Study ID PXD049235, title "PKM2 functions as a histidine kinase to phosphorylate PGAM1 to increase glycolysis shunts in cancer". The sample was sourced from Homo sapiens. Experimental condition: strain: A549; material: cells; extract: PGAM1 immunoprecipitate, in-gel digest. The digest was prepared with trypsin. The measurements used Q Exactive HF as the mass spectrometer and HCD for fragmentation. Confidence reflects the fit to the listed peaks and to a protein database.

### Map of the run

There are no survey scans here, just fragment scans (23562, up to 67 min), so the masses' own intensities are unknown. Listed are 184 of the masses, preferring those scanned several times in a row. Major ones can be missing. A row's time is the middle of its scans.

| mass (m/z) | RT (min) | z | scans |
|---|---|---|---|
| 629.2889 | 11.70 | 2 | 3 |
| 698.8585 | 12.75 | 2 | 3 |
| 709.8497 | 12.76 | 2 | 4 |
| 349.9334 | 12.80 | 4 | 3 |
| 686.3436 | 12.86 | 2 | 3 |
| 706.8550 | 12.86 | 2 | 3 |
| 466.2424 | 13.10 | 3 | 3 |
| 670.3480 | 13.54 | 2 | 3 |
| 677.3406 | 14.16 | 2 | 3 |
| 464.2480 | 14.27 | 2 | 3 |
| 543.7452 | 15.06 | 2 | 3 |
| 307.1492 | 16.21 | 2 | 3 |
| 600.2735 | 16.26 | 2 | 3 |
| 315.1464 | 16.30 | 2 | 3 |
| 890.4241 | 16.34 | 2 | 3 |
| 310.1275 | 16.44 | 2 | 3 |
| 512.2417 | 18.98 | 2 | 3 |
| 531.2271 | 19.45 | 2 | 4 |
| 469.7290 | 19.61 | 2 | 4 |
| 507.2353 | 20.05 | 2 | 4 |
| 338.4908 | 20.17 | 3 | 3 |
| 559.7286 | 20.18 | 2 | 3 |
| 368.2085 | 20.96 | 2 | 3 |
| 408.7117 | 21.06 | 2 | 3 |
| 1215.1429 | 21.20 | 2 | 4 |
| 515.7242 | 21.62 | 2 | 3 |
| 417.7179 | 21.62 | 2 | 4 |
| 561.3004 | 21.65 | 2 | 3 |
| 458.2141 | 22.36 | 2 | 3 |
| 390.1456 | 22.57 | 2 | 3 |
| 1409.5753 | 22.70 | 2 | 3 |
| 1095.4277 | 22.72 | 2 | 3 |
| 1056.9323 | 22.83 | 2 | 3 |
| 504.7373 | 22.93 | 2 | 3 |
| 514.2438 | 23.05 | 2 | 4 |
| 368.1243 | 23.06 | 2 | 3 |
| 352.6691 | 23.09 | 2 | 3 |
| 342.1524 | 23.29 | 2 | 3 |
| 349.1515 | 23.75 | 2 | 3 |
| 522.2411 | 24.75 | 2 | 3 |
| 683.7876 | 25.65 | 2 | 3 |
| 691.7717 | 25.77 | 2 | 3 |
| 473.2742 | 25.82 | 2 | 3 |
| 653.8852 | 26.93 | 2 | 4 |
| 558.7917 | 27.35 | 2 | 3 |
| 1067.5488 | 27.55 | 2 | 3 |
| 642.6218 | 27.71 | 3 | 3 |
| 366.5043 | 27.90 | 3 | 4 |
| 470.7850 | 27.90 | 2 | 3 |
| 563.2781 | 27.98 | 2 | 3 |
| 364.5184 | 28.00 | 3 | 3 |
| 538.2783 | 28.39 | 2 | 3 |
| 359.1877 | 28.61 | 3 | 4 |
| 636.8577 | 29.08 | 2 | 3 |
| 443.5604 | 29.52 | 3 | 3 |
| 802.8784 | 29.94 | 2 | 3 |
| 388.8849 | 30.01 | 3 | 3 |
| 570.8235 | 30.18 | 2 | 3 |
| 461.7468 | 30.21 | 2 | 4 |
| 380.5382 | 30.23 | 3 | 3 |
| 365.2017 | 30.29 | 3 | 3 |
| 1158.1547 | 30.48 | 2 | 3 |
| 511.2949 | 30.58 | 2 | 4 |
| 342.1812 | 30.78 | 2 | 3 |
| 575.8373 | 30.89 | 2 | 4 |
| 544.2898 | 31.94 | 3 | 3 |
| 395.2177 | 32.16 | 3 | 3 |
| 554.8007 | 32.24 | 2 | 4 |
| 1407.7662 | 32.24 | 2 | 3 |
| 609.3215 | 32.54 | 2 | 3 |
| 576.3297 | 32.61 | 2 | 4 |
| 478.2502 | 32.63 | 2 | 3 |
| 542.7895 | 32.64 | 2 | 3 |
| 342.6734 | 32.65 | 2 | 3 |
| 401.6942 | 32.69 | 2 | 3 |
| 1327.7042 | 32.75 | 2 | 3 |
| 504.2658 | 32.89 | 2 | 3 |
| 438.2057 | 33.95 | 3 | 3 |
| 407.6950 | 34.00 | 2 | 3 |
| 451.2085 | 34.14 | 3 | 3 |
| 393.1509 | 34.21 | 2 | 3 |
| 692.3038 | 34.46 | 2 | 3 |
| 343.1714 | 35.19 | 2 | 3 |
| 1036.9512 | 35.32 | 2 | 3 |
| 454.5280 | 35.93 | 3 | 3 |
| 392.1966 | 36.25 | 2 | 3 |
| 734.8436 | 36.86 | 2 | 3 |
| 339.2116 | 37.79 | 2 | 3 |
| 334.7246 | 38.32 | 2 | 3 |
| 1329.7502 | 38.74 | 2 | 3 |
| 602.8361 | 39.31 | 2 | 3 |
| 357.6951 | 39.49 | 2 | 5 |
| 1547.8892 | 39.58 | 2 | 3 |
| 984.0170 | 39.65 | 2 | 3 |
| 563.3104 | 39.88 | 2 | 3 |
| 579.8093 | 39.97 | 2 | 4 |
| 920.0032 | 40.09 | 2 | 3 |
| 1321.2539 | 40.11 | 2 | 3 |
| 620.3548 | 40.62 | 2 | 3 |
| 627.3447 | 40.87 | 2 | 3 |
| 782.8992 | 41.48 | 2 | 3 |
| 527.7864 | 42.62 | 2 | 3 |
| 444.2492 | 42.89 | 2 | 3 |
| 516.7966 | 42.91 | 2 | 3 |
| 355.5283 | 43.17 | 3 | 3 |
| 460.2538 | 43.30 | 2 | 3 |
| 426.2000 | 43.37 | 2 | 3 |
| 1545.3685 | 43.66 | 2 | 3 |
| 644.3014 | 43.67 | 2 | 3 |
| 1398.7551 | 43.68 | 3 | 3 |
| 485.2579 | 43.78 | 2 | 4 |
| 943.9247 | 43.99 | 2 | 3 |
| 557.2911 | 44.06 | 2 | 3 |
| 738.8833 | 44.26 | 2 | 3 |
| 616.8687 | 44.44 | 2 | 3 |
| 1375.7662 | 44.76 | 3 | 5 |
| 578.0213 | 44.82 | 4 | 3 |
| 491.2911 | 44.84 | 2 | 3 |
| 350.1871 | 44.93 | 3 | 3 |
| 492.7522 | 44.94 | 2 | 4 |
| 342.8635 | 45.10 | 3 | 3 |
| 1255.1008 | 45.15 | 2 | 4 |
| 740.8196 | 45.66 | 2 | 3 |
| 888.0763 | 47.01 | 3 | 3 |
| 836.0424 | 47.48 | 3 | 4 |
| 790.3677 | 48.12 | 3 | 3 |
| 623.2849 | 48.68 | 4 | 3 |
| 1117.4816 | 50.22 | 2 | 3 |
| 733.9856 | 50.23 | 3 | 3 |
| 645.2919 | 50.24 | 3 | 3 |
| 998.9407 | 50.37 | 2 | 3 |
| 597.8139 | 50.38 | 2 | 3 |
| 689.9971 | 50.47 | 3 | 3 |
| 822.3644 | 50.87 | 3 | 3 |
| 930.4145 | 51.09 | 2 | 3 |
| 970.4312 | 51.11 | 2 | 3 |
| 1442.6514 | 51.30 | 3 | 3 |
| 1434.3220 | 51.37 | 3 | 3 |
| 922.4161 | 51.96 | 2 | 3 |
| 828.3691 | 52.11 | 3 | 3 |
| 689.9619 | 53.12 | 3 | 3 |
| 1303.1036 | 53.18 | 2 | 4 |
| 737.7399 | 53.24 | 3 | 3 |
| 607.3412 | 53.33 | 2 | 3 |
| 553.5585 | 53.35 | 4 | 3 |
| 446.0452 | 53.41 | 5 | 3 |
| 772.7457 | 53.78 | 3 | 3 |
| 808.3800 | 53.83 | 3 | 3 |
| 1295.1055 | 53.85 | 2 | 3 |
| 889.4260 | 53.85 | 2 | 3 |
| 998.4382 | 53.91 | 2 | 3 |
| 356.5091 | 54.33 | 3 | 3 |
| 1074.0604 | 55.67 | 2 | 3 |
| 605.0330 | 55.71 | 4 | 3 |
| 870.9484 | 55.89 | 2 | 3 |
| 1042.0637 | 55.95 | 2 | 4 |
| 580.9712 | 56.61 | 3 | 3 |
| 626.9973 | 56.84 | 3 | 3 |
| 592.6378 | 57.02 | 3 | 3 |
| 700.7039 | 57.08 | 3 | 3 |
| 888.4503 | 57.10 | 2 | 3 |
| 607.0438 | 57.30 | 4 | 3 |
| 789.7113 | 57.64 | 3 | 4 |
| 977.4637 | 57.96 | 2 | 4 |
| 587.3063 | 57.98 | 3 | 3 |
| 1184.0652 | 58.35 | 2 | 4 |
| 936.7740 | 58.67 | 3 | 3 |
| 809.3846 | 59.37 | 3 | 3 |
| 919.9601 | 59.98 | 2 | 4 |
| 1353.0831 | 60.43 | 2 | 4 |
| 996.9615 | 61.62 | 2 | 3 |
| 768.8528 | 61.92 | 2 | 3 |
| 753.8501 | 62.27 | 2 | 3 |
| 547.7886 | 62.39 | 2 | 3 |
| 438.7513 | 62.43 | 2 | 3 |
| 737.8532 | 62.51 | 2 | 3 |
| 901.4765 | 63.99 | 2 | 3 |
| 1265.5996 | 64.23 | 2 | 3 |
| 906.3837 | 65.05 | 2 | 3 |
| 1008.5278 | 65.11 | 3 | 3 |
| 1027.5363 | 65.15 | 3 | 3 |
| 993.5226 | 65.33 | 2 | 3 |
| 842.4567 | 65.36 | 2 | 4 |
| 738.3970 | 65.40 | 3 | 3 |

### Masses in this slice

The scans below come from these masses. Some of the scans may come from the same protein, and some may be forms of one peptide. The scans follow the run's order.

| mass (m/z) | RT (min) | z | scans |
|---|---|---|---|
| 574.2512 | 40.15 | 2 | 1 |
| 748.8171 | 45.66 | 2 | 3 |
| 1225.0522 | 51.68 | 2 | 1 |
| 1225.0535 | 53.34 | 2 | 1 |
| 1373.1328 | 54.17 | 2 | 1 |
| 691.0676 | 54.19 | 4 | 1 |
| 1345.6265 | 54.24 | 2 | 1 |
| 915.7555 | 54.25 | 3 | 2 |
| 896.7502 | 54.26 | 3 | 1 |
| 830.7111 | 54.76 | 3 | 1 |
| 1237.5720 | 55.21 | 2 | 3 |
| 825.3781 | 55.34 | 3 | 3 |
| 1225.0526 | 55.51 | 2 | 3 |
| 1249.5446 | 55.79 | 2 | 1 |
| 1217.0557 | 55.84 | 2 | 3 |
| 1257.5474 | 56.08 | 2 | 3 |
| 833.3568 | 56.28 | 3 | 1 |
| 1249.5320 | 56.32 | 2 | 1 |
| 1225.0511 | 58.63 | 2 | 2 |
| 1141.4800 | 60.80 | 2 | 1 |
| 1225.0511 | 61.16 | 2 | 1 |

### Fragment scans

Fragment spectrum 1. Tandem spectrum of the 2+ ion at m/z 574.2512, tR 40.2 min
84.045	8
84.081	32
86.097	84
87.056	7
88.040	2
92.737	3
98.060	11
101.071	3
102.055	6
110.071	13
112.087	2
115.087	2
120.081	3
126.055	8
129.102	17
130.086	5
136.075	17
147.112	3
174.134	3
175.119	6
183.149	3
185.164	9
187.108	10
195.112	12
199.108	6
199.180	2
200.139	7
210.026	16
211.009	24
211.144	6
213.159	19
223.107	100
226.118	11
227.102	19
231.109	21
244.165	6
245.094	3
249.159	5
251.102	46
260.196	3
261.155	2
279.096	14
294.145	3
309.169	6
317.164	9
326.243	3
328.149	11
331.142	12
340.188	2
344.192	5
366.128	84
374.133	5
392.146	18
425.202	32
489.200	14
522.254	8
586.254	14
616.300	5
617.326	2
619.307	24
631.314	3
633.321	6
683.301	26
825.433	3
Peptide call: SYDVPPPPM[Oxidation]E 85%; alternatively SYDVPPPP[Oxidation]ME 10%
Too few site-determining ions to place the modification firmly.
Fragment matches (best match): {"84.045": "imm. E-18", "88.040": "imm. D", "102.055": "imm. E", "136.075": "imm. Y", "223.107": "a2", "251.102": "b2", "328.149": "y3-64", "366.128": "b3", "374.133": "y3-18", "392.146": "y3", "425.202": "y4-64", "489.200": "y4", "522.254": "y5-64", "586.254": "y5", "619.307": "y6-64", "683.301": "y6"}

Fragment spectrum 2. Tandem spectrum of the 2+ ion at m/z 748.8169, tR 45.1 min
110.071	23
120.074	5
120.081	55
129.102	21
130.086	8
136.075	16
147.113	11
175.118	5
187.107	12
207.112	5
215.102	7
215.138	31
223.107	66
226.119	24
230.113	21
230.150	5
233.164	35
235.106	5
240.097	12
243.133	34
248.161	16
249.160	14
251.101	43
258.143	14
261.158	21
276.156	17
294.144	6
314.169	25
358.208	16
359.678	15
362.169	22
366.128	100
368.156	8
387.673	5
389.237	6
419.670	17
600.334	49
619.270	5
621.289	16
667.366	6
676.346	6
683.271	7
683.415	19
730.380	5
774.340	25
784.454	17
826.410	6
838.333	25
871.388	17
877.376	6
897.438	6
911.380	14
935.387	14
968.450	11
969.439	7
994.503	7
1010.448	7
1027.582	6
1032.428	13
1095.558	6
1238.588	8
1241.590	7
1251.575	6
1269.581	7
Relative to scan 1, the neutral mass is about 349.13 Da heavier. The peaks in common include that scan's b2 and b3. Moved by the same mass: that scan's y4 to 838.333 (y7 here), y5 to 935.387 (y8 here), y6 to 1032.428 (y9 here).
Peptide call: SYDVPPPPM[Oxidation]EPDH 95%
Fragment matches: {"110.071": "imm. H", "136.075": "imm. Y", "223.107": "a2", "251.101": "b2", "366.128": "b3", "368.156": "y3", "387.673": "y7-64^2", "419.670": "y7^2", "683.271": "internal PPM[Oxidation]EPD", "774.340": "y7-64", "838.333": "y7", "871.388": "y8-64", "935.387": "y8", "1032.428": "y9"}

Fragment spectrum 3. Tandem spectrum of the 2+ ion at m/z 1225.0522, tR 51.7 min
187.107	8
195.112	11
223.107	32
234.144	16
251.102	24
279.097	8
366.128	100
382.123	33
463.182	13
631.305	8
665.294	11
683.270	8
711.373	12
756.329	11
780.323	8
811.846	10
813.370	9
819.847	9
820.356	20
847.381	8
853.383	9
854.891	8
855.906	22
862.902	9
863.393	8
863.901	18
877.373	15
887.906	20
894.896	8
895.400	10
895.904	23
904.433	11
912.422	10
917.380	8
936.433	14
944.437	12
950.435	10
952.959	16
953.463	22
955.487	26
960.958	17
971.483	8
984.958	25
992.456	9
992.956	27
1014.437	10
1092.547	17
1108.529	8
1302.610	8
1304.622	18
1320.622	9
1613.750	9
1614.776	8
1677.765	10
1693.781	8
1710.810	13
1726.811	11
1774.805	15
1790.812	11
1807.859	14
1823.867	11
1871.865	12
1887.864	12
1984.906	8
Peptide call: SYDVP[Oxidation]PPPM[Oxidation]EPDHPFYSNISK 20%; alternatively SYDVPPPPM[Oxidation]EP[Oxidation]DHPFYSNISK 15%; alternatively SYDVPPPPM[Oxidation]EPDH[Oxidation]PFYSNISK 10%; alternatively SYDVPPPP[Oxidation]M[Oxidation]EPDHPFYSNISK 5%
Too few site-determining ions to place the modification firmly.
Fragment matches (best match): {"223.107": "a2", "234.144": "y2", "251.102": "b2", "366.128": "b3", "665.294": "internal PPPM[Oxidation]EP", "683.270": "internal PPM[Oxidation]EPD", "711.373": "y6", "855.906": "y15-64^2", "887.906": "y15^2", "904.433": "y16-64^2", "936.433": "y16^2", "955.487": "y8", "960.958": "y17-64^2", "992.956": "y17^2", "1092.547": "y9", "1304.622": "y11", "1613.750": "y14-64", "1677.765": "y14", "1710.810": "y15-64", "1774.805": "y15", "1807.859": "y16-64", "1871.865": "y16", "1984.906": "y17"}

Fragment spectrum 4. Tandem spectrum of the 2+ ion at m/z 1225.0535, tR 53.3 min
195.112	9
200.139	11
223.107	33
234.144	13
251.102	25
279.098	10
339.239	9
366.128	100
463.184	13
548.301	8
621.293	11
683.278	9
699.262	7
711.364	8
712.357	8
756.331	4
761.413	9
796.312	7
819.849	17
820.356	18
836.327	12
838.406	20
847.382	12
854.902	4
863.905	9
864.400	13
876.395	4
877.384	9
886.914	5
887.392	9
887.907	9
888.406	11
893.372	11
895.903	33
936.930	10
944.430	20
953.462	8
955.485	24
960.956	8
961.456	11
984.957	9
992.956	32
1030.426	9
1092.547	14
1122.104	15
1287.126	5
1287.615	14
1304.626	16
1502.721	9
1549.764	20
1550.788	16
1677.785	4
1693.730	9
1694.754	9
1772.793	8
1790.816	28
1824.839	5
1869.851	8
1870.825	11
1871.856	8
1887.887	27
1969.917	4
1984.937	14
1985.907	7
Relative to scan 2, this peptide measures about 952.47 Da heavier. The peaks in common include that scan's b2 and b3. Shifted by that mass, divided by the ion's charge: scan 2's y7 to 1790.816 (y15 here), y7^2 to 895.903 (y15^2 here).
Peptide call: SYDVPPPP[Oxidation]M[Oxidation]EPDHPFYSNISK 70%
Fragment matches: {"195.112": "internal PP", "223.107": "a2", "234.144": "y2", "251.102": "b2", "279.098": "internal YD", "366.128": "b3", "548.301": "y5", "699.262": "internal PP[Oxidation]M[Oxidation]EPD", "711.364": "y6", "847.382": "y14^2", "863.905": "y15-64^2", "864.400": "y15-64^2 13C", "887.392": "y15-17^2", "895.903": "y15^2", "944.430": "y16^2", "955.485": "y8", "960.956": "y17-64^2", "961.456": "y17-64^2 13C", "992.956": "y17^2", "1092.547": "y9", "1304.626": "y11", "1693.730": "y14", "1772.793": "y15-18", "1790.816": "y15", "1869.851": "y16-18", "1870.825": "y16-17"}

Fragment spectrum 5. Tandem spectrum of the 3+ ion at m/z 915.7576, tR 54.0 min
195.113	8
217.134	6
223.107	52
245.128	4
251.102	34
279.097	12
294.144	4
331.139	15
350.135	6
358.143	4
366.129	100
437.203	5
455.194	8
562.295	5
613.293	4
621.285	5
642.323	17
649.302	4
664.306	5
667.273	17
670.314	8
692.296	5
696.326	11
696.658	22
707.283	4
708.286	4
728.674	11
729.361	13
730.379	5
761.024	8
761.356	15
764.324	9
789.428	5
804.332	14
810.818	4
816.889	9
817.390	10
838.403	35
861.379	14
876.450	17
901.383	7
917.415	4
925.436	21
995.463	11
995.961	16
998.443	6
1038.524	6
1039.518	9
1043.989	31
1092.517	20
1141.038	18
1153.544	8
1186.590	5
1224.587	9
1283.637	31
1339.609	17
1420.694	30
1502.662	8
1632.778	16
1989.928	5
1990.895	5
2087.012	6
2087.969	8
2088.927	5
Against scan 2, the neutral mass is about 1248.63 Da heavier. The peaks in common include that scan's b2 and b3. Moved by the same mass, divided by the ion's charge: scan 2's y7^2 to 1043.989 (y17^2 here).
Peptide call: SYDVPPPPMEPDHPFYSNISK[Carbamidomethyl]DR 65%; alternatively SYDVPPPPMEPDHPFYSNISKD[Carbamidomethyl]R 10%
Too few site-determining ions to place the modification firmly.
Fragment matches (best match): {"195.113": "internal PP", "217.134": "internal PF-28", "223.107": "a2", "245.128": "internal PF", "251.102": "b2", "279.097": "internal YD", "358.143": "internal PME", "366.129": "b3", "455.194": "internal PPME", "562.295": "y4", "642.323": "y10^2", "649.302": "internal PPPPME", "667.273": "internal PPMEPD", "707.283": "internal PMEPDH", "789.428": "y6", "816.889": "y13^2", "817.390": "y13^2 13C", "876.450": "y7", "995.463": "y16^2", "995.961": "y16^2 13C", "1039.518": "y8", "1043.989": "y17^2", "1092.517": "y18^2", "1141.038": "y19^2", "1186.590": "y9", "1283.637": "y10", "1420.694": "y11", "1632.778": "y13", "1989.928": "y16"}

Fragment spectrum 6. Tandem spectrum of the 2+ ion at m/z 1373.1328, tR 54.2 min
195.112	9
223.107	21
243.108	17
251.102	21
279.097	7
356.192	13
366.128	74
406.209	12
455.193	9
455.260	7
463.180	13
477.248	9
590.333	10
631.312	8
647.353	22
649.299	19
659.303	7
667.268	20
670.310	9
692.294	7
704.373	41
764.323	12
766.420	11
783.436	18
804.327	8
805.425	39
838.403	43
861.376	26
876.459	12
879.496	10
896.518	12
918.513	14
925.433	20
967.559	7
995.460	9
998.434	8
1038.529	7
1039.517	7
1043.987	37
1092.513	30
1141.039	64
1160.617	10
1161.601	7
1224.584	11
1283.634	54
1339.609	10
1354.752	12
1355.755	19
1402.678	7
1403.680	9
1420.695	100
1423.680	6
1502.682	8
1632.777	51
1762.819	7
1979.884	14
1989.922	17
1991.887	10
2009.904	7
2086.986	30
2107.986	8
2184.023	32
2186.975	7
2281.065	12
Relative to scan 2, the neutral mass is about 1248.63 Da heavier. Recurring here: scan 2's b2 and b3. Shifted by that mass, divided by the ion's charge: that scan's y7 to 2086.986 (y17 here), y7^2 to 1043.987 (y17^2 here), y8 to 2184.023 (y18 here), y9 to 2281.065 (y19 here).
Peptide call: SYDVPPPPMEPDHPFYSNISK[Carbamidomethyl]DR 60%; alternatively SYDVPPPPMEPDHPFYSNISKD[Carbamidomethyl]R 10%
Too few site-determining ions to place the modification firmly.
Fragment matches (best match): {"195.112": "internal PP", "223.107": "a2", "251.102": "b2", "279.097": "internal YD", "366.128": "b3", "455.193": "internal PPME", "631.312": "a6", "649.299": "internal PPPPME", "659.303": "b6", "876.459": "y7", "995.460": "y16^2", "1039.517": "y8", "1043.987": "y17^2", "1092.513": "y18^2", "1141.039": "y19^2", "1283.634": "y10", "1402.678": "y11-18", "1403.680": "y11-17", "1420.695": "y11", "1632.777": "y13", "1989.922": "y16", "2086.986": "y17", "2184.023": "y18", "2281.065": "y19"}

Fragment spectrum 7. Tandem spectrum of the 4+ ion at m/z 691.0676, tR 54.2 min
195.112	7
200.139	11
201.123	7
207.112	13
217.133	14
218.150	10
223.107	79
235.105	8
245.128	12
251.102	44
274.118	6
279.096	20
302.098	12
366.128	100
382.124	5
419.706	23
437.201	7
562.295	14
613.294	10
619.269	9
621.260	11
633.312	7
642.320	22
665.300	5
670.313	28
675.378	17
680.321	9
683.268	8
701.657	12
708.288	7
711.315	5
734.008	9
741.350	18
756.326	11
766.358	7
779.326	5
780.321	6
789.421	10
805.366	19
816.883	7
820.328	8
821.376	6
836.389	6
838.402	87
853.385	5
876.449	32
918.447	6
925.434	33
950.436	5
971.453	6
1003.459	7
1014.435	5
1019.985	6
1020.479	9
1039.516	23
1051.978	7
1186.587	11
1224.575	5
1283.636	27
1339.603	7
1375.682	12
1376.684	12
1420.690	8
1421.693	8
Against scan 2, this peptide measures about 1264.62 Da heavier. The peaks in common include scan 2's b2 and b3. Shifted by that mass, divided by the ion's charge: scan 2's y7^2 to 1051.978 (y17^2 here).
Peptide call: SYDVPPPPM[Oxidation]EPDHPFYSNISK[Carbamidomethyl]DR 60%; alternatively SYDVPPPPM[Oxidation]EPDHPFYSNISKD[Carbamidomethyl]R 5%
Too few site-determining ions to place the modification firmly.
Fragment matches (best match): {"195.112": "internal PP", "201.123": "internal IS", "217.133": "internal PF-28", "223.107": "a2", "245.128": "internal PF", "251.102": "b2", "279.096": "internal YD", "366.128": "b3", "562.295": "y4", "633.312": "y10-18^2", "642.320": "y10^2", "675.378": "y5", "683.268": "internal PPM[Oxidation]EPD", "701.657": "y17^3", "734.008": "y18^3", "766.358": "y19^3", "789.421": "y6", "816.883": "y13^2", "876.449": "y7", "971.453": "y16-64^2", "1003.459": "y16^2", "1019.985": "y17-64^2", "1020.479": "y17-64^2 13C", "1039.516": "y8", "1051.978": "y17^2", "1186.587": "y9", "1283.636": "y10", "1420.690": "y11", "1421.693": "y11 13C"}

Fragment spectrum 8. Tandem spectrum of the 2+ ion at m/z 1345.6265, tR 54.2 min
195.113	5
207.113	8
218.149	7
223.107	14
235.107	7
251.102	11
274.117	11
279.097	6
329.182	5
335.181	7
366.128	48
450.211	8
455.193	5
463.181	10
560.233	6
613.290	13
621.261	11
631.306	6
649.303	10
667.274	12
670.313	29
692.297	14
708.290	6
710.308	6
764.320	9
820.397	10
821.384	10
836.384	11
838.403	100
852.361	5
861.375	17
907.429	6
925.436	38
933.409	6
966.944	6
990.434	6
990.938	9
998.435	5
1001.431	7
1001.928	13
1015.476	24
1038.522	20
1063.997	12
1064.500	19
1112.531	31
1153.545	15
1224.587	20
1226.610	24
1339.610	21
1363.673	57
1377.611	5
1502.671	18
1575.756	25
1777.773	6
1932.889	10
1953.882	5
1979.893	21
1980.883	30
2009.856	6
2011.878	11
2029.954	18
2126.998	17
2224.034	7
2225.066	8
Peptide call: SYDVPPPPMEPDHPFYSNISKDR as its M+2 isotope 90%
Fragment matches: {"223.107": "a2", "251.102": "b2", "366.128": "b3", "455.193": "internal PPME", "649.303": "internal PPPPME", "667.274": "internal PPMEPD", "966.944": "y16^2", "1015.476": "y17^2", "1063.997": "y18^2", "1064.500": "y18^2 13C", "1112.531": "y19^2", "1153.545": "y20-17^2", "1226.610": "y10", "1363.673": "y11", "1575.756": "y13", "1932.889": "y16", "2029.954": "y17", "2126.998": "y18", "2224.034": "y19"}

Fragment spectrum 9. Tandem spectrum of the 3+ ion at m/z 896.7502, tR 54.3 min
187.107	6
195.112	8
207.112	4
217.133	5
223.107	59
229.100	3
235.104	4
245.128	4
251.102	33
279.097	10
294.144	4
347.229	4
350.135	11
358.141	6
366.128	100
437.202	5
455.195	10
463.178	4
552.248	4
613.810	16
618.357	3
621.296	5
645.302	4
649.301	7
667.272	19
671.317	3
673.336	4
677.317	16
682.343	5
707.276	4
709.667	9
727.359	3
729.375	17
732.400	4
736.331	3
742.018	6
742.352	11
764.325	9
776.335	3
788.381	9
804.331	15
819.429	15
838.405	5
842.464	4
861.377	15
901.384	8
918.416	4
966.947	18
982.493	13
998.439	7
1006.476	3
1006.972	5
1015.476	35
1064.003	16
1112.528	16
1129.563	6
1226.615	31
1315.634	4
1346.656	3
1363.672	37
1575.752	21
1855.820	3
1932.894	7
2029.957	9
Relative to scan 2, the neutral mass is about 1191.61 Da heavier. Shared peaks include scan 2's b2 and b3. Shifted by that mass, divided by the ion's charge: scan 2's y7 to 2029.957 (y17 here), y7^2 to 1015.476 (y17^2 here).
Peptide call: SYDVPPPPMEPDHPFYSNISKDR 99%
Fragment matches: {"195.112": "internal PP", "217.133": "internal PF-28", "223.107": "a2", "229.100": "internal PM", "245.128": "internal PF", "251.102": "b2", "279.097": "internal YD", "358.141": "internal PME", "366.128": "b3", "455.195": "internal PPME", "552.248": "internal PPPME", "613.810": "y10^2", "618.357": "y5", "649.301": "internal PPPPME", "667.272": "internal PPMEPD", "673.336": "y11-18^2", "682.343": "y11^2", "707.276": "internal PMEPDH", "732.400": "y6", "788.381": "y13^2", "819.429": "y7", "918.416": "y15^2", "966.947": "y16^2", "982.493": "y8", "1006.476": "y17-18^2", "1006.972": "y17-17^2", "1015.476": "y17^2", "1064.003": "y18^2", "1112.528": "y19^2", "1129.563": "y9", "1226.615": "y10", "1346.656": "y11-17", "1363.672": "y11", "1575.752": "y13", "1932.894": "y16", "2029.957": "y17"}

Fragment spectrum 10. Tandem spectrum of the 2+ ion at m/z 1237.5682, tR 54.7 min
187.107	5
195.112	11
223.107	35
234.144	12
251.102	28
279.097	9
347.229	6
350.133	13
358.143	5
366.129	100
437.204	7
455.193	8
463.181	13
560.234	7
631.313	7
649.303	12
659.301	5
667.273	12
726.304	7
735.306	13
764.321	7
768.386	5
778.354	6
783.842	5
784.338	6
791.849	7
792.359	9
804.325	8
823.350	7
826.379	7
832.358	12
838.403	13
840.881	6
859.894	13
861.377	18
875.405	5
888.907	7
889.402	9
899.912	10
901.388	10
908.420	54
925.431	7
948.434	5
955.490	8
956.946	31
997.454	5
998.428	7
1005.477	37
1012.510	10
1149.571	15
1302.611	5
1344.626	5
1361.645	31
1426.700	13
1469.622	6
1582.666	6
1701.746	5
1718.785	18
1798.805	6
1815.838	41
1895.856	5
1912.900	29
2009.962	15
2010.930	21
Peptide call: not identified

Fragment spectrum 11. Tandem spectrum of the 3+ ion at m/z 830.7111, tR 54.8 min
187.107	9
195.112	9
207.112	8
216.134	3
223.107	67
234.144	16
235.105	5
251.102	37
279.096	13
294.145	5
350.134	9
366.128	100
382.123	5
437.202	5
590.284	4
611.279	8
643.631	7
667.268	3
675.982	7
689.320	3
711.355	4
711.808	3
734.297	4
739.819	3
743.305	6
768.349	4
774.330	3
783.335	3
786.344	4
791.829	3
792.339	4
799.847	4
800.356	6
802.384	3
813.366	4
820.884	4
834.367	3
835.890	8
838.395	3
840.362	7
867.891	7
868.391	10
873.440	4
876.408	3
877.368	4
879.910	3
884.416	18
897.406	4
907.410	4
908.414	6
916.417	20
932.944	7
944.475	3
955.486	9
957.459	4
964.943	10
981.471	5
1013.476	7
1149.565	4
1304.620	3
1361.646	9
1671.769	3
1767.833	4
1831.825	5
Compared with scan 2, this peptide measures about 993.49 Da heavier. The peaks in common include scan 2's b2 and b3. Moved by the same mass, divided by the ion's charge: that scan's y3 to 1361.646 (y11 here), y7 to 1831.825 (y15 here), y7^2 to 916.417 (y15^2 here).
Peptide call: SYDVPPPPM[Oxidation]EPDH[Carbamidomethyl]PFYSNISK 70%
Fragment matches: {"195.112": "internal PP", "216.134": "y2-18", "223.107": "a2", "234.144": "y2", "251.102": "b2", "279.096": "internal YD", "366.128": "b3", "835.890": "y14-64^2", "867.891": "y14^2", "868.391": "y14^2 13C", "884.416": "y15-64^2", "907.410": "y15-18^2", "916.417": "y15^2", "932.944": "y16-64^2", "955.486": "y8", "964.943": "y16^2", "981.471": "y17-64^2", "1013.476": "y17^2", "1149.565": "y9", "1361.646": "y11", "1767.833": "y15-64", "1831.825": "y15"}

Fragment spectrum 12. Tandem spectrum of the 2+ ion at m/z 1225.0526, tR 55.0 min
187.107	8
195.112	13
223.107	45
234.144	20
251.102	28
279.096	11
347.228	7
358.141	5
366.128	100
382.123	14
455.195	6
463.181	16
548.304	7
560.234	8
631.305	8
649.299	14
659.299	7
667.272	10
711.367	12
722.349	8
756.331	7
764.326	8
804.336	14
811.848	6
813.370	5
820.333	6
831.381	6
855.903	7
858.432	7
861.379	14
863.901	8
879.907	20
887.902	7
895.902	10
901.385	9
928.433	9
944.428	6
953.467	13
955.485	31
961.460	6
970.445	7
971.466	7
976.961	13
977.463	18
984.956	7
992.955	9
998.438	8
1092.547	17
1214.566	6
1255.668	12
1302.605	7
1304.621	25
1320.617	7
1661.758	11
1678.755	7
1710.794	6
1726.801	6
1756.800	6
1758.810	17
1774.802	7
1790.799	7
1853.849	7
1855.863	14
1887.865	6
Peptide call: SYDVPPPPM[Oxidation]EP[Oxidation]DHPFYSNISK 20%; alternatively SYDVPPP[Oxidation]PM[Oxidation]EPDHPFYSNISK 15%; alternatively SYDVPPPP[Oxidation]M[Oxidation]EPDHPFYSNISK 15%; alternatively SYDVPP[Oxidation]P[Oxidation]PMEPDHPFYSNISK 15%
Too few site-determining ions to place the modification firmly.
Fragment matches (best match): {"195.112": "internal PP", "223.107": "a2", "234.144": "y2", "251.102": "b2", "279.096": "internal YD", "347.228": "y3", "366.128": "b3", "548.304": "y5", "631.305": "a6", "659.299": "b6", "711.367": "y6", "722.349": "internal PFYSNI", "858.432": "y7", "863.901": "y15-64^2", "895.902": "y15^2", "944.428": "y16^2", "955.485": "y8", "992.955": "y17^2", "1092.547": "y9", "1302.605": "y11-18", "1320.617": "y11", "1726.801": "y15-64", "1790.799": "y15", "1887.865": "y16"}

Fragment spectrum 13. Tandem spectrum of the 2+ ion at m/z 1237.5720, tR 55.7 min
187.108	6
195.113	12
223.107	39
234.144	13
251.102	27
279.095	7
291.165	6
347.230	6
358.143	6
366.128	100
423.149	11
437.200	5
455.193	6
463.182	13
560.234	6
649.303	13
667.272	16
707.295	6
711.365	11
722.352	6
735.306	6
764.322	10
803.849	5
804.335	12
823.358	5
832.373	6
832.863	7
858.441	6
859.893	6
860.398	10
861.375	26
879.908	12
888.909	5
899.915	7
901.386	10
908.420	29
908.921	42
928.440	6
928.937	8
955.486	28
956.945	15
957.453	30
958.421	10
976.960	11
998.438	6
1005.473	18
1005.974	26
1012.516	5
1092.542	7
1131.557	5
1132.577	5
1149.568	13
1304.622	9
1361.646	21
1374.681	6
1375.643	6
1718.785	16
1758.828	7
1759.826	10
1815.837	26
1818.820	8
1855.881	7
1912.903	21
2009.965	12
Relative to scan 9, this peptide measures about 214.10 Da lighter. Shared peaks include scan 9's b2 and b3. Moved by the same mass, divided by the ion's charge: scan 9's y11 to 1149.568 (y9 here), y13 to 1361.646 (y11 here), y16 to 1718.785 (y14 here), y16^2 to 859.893 (y14^2 here), y17 to 1815.837 (y15 here).
Peptide call: SYDVPPPPMEPDH[Carbamidomethyl]PFYSNISK 70%
Fragment matches: {"195.113": "internal PP", "223.107": "a2", "234.144": "y2", "251.102": "b2", "279.095": "internal YD", "347.230": "y3", "358.143": "internal PME", "366.128": "b3", "455.193": "internal PPME", "649.303": "internal PPPPME", "667.272": "internal PPMEPD", "711.365": "y6", "722.352": "internal PFYSNI", "858.441": "y7", "859.893": "y14^2", "860.398": "y14^2 13C", "899.915": "y15-17^2", "908.420": "y15^2", "908.921": "y15^2 13C", "955.486": "y8", "956.945": "y16^2", "957.453": "y16^2 13C", "998.438": "b17-18^2", "1005.473": "y17^2", "1005.974": "y17^2 13C", "1131.557": "y9-18", "1149.568": "y9", "1361.646": "y11", "1718.785": "y14", "1815.837": "y15", "1912.903": "y16"}

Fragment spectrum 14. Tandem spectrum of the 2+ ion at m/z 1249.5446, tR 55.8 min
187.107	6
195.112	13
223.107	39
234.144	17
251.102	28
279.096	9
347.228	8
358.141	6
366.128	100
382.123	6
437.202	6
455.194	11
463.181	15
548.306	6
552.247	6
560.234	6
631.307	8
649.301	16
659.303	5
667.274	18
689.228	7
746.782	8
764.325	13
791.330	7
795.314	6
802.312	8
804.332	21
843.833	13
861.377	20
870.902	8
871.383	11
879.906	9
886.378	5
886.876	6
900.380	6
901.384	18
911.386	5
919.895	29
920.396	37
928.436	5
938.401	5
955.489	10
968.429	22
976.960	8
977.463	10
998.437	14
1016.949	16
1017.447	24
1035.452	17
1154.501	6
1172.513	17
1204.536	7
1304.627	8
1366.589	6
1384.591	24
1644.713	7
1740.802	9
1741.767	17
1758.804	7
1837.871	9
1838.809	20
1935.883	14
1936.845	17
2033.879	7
Peptide call: SYDVPPPPMEPDHPFY[Phospho]SNISK as its M+1 isotope 99%
Fragment matches: {"195.112": "internal PP", "223.107": "a2", "234.144": "y2", "251.102": "b2", "279.096": "internal YD", "347.228": "y3", "358.141": "internal PME", "366.128": "b3", "455.194": "internal PPME", "548.306": "y5", "552.247": "internal PPPME", "631.307": "a6", "649.301": "internal PPPPME", "659.303": "b6", "667.274": "internal PPMEPD", "689.228": "internal PFY[Phospho]SN", "791.330": "y6", "802.312": "internal PFY[Phospho]SNI", "911.386": "y15-17^2", "919.895": "y15^2", "920.396": "y7-18", "938.401": "y7", "968.429": "y16^2", "1016.949": "y17^2", "1017.447": "y8-18", "1035.452": "y8", "1154.501": "y9-18", "1172.513": "y9", "1366.589": "y11-18", "1384.591": "y11"}

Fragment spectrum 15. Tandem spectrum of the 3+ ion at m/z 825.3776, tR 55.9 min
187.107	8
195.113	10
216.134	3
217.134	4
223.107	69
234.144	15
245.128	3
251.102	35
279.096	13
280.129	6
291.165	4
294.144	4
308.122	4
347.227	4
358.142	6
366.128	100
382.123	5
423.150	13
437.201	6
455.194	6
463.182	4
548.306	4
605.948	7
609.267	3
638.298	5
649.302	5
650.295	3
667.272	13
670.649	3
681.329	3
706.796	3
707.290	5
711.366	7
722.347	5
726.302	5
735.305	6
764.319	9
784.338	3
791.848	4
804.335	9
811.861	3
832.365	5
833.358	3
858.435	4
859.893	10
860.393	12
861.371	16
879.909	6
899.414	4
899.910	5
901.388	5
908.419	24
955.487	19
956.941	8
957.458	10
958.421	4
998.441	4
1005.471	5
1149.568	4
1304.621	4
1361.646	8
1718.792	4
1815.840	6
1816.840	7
Compared with scan 9, this peptide measures about 214.12 Da lighter. Shared peaks include scan 9's b2 and b3. Moved by the same mass, divided by the ion's charge: that scan's y11 to 1149.568 (y9 here), y13 to 1361.646 (y11 here), y13^2 to 681.329 (y11^2 here), y16 to 1718.792 (y14 here), y16^2 to 859.893 (y14^2 here).
Peptide call: SYDVPPPPMEPDH[Carbamidomethyl]PFYSNISK 75%
Fragment matches: {"195.113": "internal PP", "216.134": "y2-18", "217.134": "internal PF-28", "223.107": "a2", "234.144": "y2", "245.128": "internal PF", "251.102": "b2", "279.096": "internal YD", "347.227": "y3", "358.142": "internal PME", "366.128": "b3", "455.194": "internal PPME", "548.306": "y5", "609.267": "internal PFYSN", "649.302": "internal PPPPME", "667.272": "internal PPMEPD", "681.329": "y11^2", "711.366": "y6", "722.347": "internal PFYSNI", "858.435": "y7", "859.893": "y14^2", "860.393": "y14^2 13C", "899.414": "y15-18^2", "899.910": "y15-17^2", "908.419": "y15^2", "955.487": "y8", "956.941": "y16^2", "998.441": "b17-18^2", "1005.471": "y17^2", "1149.568": "y9", "1361.646": "y11", "1718.792": "y14", "1815.840": "y15", "1816.840": "y15 13C"}

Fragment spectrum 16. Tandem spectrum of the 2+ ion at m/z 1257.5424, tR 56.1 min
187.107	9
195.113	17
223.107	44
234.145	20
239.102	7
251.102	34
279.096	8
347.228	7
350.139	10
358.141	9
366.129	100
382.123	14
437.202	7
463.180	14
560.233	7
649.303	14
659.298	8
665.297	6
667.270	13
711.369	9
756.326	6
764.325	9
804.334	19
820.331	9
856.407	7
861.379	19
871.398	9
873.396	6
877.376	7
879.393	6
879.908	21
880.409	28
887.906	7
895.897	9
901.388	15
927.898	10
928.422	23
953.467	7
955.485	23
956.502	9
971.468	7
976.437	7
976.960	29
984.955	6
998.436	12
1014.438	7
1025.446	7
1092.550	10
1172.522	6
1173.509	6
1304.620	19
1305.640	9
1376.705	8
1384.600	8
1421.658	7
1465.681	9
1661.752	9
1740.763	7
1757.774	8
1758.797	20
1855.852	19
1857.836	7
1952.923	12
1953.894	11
Peptide call: SY[Phospho]DVPPPPM[Oxidation]EPDHPFYSNISK as its M+1 isotope 45%; alternatively S[Phospho]YDVPPPPM[Oxidation]EPDHPFYSNISK as its M+1 isotope 30%
Too few site-determining ions to place the modification firmly.
Fragment matches (best match): {"234.145": "y2", "347.228": "y3", "711.369": "y6", "879.393": "y15-17^2", "887.906": "y15^2", "955.485": "y8", "976.437": "y17-17^2", "984.955": "y17^2", "1092.550": "y9", "1304.620": "y11", "1757.774": "y15-17"}

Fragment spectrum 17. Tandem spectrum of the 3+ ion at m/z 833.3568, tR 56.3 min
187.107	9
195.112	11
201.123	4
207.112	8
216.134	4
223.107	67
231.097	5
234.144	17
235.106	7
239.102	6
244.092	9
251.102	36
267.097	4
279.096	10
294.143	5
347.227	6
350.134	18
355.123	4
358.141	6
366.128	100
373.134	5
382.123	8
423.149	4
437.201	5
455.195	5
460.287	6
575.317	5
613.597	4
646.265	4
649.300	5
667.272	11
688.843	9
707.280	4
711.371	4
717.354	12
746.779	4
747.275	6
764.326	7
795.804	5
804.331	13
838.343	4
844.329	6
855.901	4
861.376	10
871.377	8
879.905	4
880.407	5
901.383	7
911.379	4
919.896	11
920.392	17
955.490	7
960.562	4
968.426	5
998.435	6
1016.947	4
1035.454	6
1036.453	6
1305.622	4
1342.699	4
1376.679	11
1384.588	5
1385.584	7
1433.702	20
Peptide call: SYDVPPPPMEPDHPFY[Phospho]SNISK as its M+1 isotope 95%
Fragment matches: {"195.112": "internal PP", "201.123": "internal IS", "216.134": "y2-18", "223.107": "a2", "234.144": "y2", "251.102": "b2", "279.096": "internal YD", "347.227": "y3", "358.141": "internal PME", "366.128": "b3", "455.195": "internal PPME", "649.300": "internal PPPPME", "667.272": "internal PPMEPD", "707.280": "internal PMEPDH", "871.377": "y14^2", "911.379": "y15-17^2", "919.896": "y15^2", "920.392": "y7-18", "968.426": "y16^2", "1016.947": "y17^2", "1035.454": "y8", "1036.453": "y8 13C", "1384.588": "y11", "1385.584": "y11 13C"}

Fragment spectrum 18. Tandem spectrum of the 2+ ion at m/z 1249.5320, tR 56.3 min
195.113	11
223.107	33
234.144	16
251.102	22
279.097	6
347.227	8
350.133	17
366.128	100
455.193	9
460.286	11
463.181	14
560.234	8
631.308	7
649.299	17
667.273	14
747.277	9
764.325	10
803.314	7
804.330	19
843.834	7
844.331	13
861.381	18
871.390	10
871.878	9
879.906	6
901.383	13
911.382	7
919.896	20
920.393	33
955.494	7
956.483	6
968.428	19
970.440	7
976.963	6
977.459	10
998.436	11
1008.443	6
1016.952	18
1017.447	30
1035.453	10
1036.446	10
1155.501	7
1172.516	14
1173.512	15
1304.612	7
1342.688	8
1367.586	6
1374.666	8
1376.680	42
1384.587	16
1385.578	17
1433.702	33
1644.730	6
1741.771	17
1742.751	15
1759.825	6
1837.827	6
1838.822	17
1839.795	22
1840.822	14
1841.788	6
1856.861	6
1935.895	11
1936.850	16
Peptide call: SYDVPPPPMEPDHPFY[Phospho]SNISK as its M+1 isotope 95%
Fragment matches: {"223.107": "a2", "234.144": "y2", "251.102": "b2", "347.227": "y3", "366.128": "b3", "455.193": "internal PPME", "649.299": "internal PPPPME", "667.273": "internal PPMEPD", "911.382": "y15-17^2", "919.896": "y15^2", "920.393": "y7-18", "968.428": "y16^2", "1008.443": "y17-17^2", "1016.952": "y17^2", "1017.447": "y8-18", "1035.453": "y8", "1155.501": "y9-17", "1172.516": "y9", "1173.512": "y9 13C", "1367.586": "y11-17", "1384.587": "y11"}

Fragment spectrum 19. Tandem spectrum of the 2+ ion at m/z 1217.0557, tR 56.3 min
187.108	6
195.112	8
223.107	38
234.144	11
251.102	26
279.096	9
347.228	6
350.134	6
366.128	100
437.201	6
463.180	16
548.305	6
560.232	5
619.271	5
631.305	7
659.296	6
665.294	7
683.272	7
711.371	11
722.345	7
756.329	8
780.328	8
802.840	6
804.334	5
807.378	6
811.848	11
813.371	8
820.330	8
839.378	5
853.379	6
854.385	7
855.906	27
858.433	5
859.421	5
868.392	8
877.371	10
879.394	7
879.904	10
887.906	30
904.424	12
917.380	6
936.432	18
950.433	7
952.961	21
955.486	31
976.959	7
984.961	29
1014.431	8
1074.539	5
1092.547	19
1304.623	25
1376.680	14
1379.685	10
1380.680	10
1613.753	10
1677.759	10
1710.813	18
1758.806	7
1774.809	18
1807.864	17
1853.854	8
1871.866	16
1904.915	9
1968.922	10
Compared with scan 2, this peptide measures about 936.48 Da heavier. Recurring here: scan 2's b2 and b3. Moved by the same mass, divided by the ion's charge: that scan's y3 to 1304.623 (y11 here), y7 to 1774.809 (y15 here), y7^2 to 887.906 (y15^2 here), y8 to 1871.866 (y16 here), y9 to 1968.922 (y17 here).
Peptide call: SYDVPPPPM[Oxidation]EPDHPFYSNISK 99%
Fragment matches: {"195.112": "internal PP", "223.107": "a2", "234.144": "y2", "251.102": "b2", "279.096": "internal YD", "347.228": "y3", "366.128": "b3", "548.305": "y5", "631.305": "a6", "659.296": "b6", "665.294": "internal PPPPM[Oxidation]E", "683.272": "internal PPM[Oxidation]EPD", "711.371": "y6", "722.345": "internal PFYSNI", "807.378": "y14-64^2", "839.378": "y14^2", "855.906": "y15-64^2", "858.433": "y7", "879.394": "y15-17^2", "879.904": "y15-17^2 13C", "887.906": "y15^2", "936.432": "y16^2", "952.961": "y17-64^2", "955.486": "y8", "984.961": "y17^2", "1074.539": "y9-18", "1092.547": "y9", "1304.623": "y11", "1613.753": "y14-64", "1677.759": "y14", "1710.813": "y15-64", "1774.809": "y15", "1807.864": "y16-64", "1853.854": "y16-18", "1871.866": "y16", "1904.915": "y17-64", "1968.922": "y17"}

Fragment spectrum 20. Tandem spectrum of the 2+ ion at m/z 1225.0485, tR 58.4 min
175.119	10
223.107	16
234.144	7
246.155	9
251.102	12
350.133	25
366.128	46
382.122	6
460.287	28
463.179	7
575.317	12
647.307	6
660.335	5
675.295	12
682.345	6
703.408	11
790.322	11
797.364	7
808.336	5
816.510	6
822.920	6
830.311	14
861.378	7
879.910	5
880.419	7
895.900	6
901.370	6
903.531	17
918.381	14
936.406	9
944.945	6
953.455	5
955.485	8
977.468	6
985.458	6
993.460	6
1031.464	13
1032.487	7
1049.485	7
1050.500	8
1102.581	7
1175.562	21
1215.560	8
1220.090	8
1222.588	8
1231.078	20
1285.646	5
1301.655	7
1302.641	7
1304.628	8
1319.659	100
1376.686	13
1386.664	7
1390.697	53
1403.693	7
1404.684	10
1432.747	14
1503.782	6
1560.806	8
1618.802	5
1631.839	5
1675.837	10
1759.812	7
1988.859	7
Peptide call: SYDVPPP[Oxidation]PM[Oxidation]EPDHPFYSNISK 10%; alternatively SYDVPPPP[Oxidation]M[Oxidation]EPDHPFYSNISK 10%; alternatively SYDVP[Oxidation]PPPM[Oxidation]EPDHPFYSNISK 5%; alternatively SYDVPP[Oxidation]PPM[Oxidation]EPDHPFYSNISK 5%
Too few site-determining ions to place the modification firmly.
Fragment matches (best match): {"223.107": "a2", "234.144": "y2", "251.102": "b2", "366.128": "b3", "895.900": "y15^2", "955.485": "y8", "1304.628": "y11"}

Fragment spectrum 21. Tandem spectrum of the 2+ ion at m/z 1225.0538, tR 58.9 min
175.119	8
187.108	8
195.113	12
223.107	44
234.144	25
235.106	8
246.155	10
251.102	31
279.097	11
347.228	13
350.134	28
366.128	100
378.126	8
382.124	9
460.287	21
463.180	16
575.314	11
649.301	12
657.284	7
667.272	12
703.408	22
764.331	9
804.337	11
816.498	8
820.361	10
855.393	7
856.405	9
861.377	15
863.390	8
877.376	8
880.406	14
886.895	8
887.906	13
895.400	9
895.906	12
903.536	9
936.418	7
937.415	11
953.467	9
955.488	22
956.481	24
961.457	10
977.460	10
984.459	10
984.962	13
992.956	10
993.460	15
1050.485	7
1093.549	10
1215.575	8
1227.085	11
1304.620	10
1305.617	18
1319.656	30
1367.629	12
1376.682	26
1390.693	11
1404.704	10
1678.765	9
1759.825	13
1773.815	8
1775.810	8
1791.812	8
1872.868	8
Peptide call: SYDVP[Oxidation]PPPM[Oxidation]EPDHPFYSNISK 20%; alternatively SYDVPP[Oxidation]PPM[Oxidation]EPDHPFYSNISK 5%
Too few site-determining ions to place the modification firmly.
Fragment matches (best match): {"223.107": "a2", "234.144": "y2", "251.102": "b2", "347.228": "y3", "366.128": "b3", "657.284": "b6-18", "887.906": "y15^2", "955.488": "y8", "992.956": "y17^2", "993.460": "y17^2 13C", "1304.620": "y11"}

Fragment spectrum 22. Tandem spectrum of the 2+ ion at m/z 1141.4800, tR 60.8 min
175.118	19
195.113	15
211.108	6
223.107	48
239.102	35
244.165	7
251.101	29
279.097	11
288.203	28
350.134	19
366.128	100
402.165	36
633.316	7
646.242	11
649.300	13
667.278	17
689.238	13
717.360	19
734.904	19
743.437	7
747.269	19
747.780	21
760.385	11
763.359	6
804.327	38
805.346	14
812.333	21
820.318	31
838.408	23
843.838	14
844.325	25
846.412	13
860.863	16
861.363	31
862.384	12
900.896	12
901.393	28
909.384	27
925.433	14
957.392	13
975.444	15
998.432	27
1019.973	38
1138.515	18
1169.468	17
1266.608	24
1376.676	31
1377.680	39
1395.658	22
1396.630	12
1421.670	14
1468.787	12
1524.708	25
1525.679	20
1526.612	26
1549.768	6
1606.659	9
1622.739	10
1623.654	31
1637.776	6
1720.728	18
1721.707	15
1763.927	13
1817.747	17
Compared with scan 9, the neutral mass is about 406.28 Da lighter. Recurring here: that scan's b2 and b3. Shifted by that mass: that scan's y10 to 820.318 (y6 here), y11 to 957.392 (y7 here), y13 to 1169.468 (y9 here), y16 to 1526.612 (y12 here), y17 to 1623.654 (y13 here).
Peptide call: SYDVPPPPMEPDHPFY[Phospho]SNI 90%; alternatively SYDVPPPPMEPDHPFYS[Phospho]NI 5%
Too few site-determining ions to place the modification firmly.
Fragment matches (best match): {"223.107": "a2", "251.101": "b2", "366.128": "b3", "649.300": "internal PPPPME", "667.278": "internal PPMEPD", "689.238": "internal PFY[Phospho]SN", "812.333": "y13^2", "820.318": "y6", "860.863": "y14^2", "861.363": "y14^2 13C", "909.384": "y15^2", "957.392": "y7", "1169.468": "y9", "1526.612": "y12", "1606.659": "y13-17", "1623.654": "y13", "1720.728": "y14", "1817.747": "y15"}

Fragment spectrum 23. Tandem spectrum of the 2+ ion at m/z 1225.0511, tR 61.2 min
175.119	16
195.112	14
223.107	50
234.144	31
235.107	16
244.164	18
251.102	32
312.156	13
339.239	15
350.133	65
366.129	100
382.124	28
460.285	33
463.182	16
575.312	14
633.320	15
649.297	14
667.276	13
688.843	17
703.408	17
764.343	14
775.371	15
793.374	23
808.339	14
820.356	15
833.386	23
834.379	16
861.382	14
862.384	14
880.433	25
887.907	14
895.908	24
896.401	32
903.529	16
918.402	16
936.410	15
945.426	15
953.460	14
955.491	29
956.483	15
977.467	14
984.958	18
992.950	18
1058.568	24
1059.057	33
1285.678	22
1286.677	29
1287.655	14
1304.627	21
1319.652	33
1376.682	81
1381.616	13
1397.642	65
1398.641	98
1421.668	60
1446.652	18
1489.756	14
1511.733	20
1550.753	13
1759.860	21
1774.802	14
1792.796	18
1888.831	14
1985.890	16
Peptide call: SYDVPP[Oxidation]PPM[Oxidation]EPDHPFYSNISK 15%; alternatively SYDVP[Oxidation]PPPM[Oxidation]EPDHPFYSNISK 15%
Too few site-determining ions to place the modification firmly.
Fragment matches (best match): {"223.107": "a2", "234.144": "y2", "251.102": "b2", "366.129": "b3", "887.907": "y15^2", "955.491": "y8", "992.950": "y17^2", "1304.627": "y11", "1774.802": "y15"}

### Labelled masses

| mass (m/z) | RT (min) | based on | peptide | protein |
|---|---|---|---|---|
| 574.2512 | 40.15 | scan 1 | SYDVPPPPM[Oxidation]E (site uncertain) | PGAM1 (or a close relative) |
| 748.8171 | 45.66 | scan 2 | SYDVPPPPM[Oxidation]EPDH | PGAM1 (or a close relative) |
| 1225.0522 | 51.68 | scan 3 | SYDVP[Oxidation]PPPM[Oxidation]EPDHPFYSNISK (only a guess) | PGAM1 (or a close relative), if the peptide is right |
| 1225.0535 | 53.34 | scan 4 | SYDVPPPP[Oxidation]M[Oxidation]EPDHPFYSNISK (uncertain) | PGAM1 (or a close relative), if the peptide is right |
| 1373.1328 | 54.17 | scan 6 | SYDVPPPPMEPDHPFYSNISK[Carbamidomethyl]DR (uncertain) | PGAM1 (or a close relative), if the peptide is right |
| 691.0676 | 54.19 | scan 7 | SYDVPPPPM[Oxidation]EPDHPFYSNISK[Carbamidomethyl]DR (uncertain) | PGAM1 (or a close relative), if the peptide is right |
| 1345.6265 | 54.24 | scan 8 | SYDVPPPPMEPDHPFYSNISKDR as its M+2 isotope | PGAM1 (or a close relative) |
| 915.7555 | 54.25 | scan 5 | SYDVPPPPMEPDHPFYSNISK[Carbamidomethyl]DR (uncertain) | PGAM1 (or a close relative), if the peptide is right |
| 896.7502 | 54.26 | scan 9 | SYDVPPPPMEPDHPFYSNISKDR | PGAM1 (or a close relative) |
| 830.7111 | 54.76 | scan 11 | SYDVPPPPM[Oxidation]EPDH[Carbamidomethyl]PFYSNISK (uncertain) | PGAM1 (or a close relative), if the peptide is right |
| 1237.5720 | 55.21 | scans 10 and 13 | SYDVPPPPMEPDH[Carbamidomethyl]PFYSNISK (uncertain) | PGAM1 (or a close relative), if the peptide is right |
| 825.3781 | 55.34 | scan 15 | SYDVPPPPMEPDH[Carbamidomethyl]PFYSNISK (uncertain) | PGAM1 (or a close relative), if the peptide is right |
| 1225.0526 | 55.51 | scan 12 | SYDVPPPPM[Oxidation]EP[Oxidation]DHPFYSNISK (only a guess) | PGAM1 (or a close relative), if the peptide is right |
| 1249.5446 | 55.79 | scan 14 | SYDVPPPPMEPDHPFY[Phospho]SNISK as its M+1 isotope | PGAM1 (or a close relative) |
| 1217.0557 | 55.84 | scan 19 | SYDVPPPPM[Oxidation]EPDHPFYSNISK | PGAM1 (or a close relative) |
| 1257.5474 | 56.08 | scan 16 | SY[Phospho]DVPPPPM[Oxidation]EPDHPFYSNISK as its M+1 isotope (only a guess) | PGAM1 (or a close relative), if the peptide is right |
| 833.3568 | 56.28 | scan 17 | SYDVPPPPMEPDHPFY[Phospho]SNISK as its M+1 isotope | PGAM1 (or a close relative) |
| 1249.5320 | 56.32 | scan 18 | SYDVPPPPMEPDHPFY[Phospho]SNISK as its M+1 isotope | PGAM1 (or a close relative) |
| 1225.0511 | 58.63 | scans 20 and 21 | SYDVP[Oxidation]PPPM[Oxidation]EPDHPFYSNISK (only a guess) | PGAM1 (or a close relative), if the peptide is right |
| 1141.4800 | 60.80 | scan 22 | SYDVPPPPMEPDHPFY[Phospho]SNI (site uncertain) | PGAM1 (or a close relative) |
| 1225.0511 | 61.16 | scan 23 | SYDVPP[Oxidation]PPM[Oxidation]EPDHPFYSNISK (only a guess) | PGAM1 (or a close relative), if the peptide is right |

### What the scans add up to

- Scans 1, 2, 8, 9, 14, 17, 18, 19 and 22: 5 peptides of Phosphoglycerate mutase 1 (PGAM1, P18669). These scans cover residues 118-140 of its 254 residues. Each could also come from a close relative. Scans 3, 4, 5, 6, 7, 11, 12, 13, 15, 16, 20, 21 and 23 may belong here too.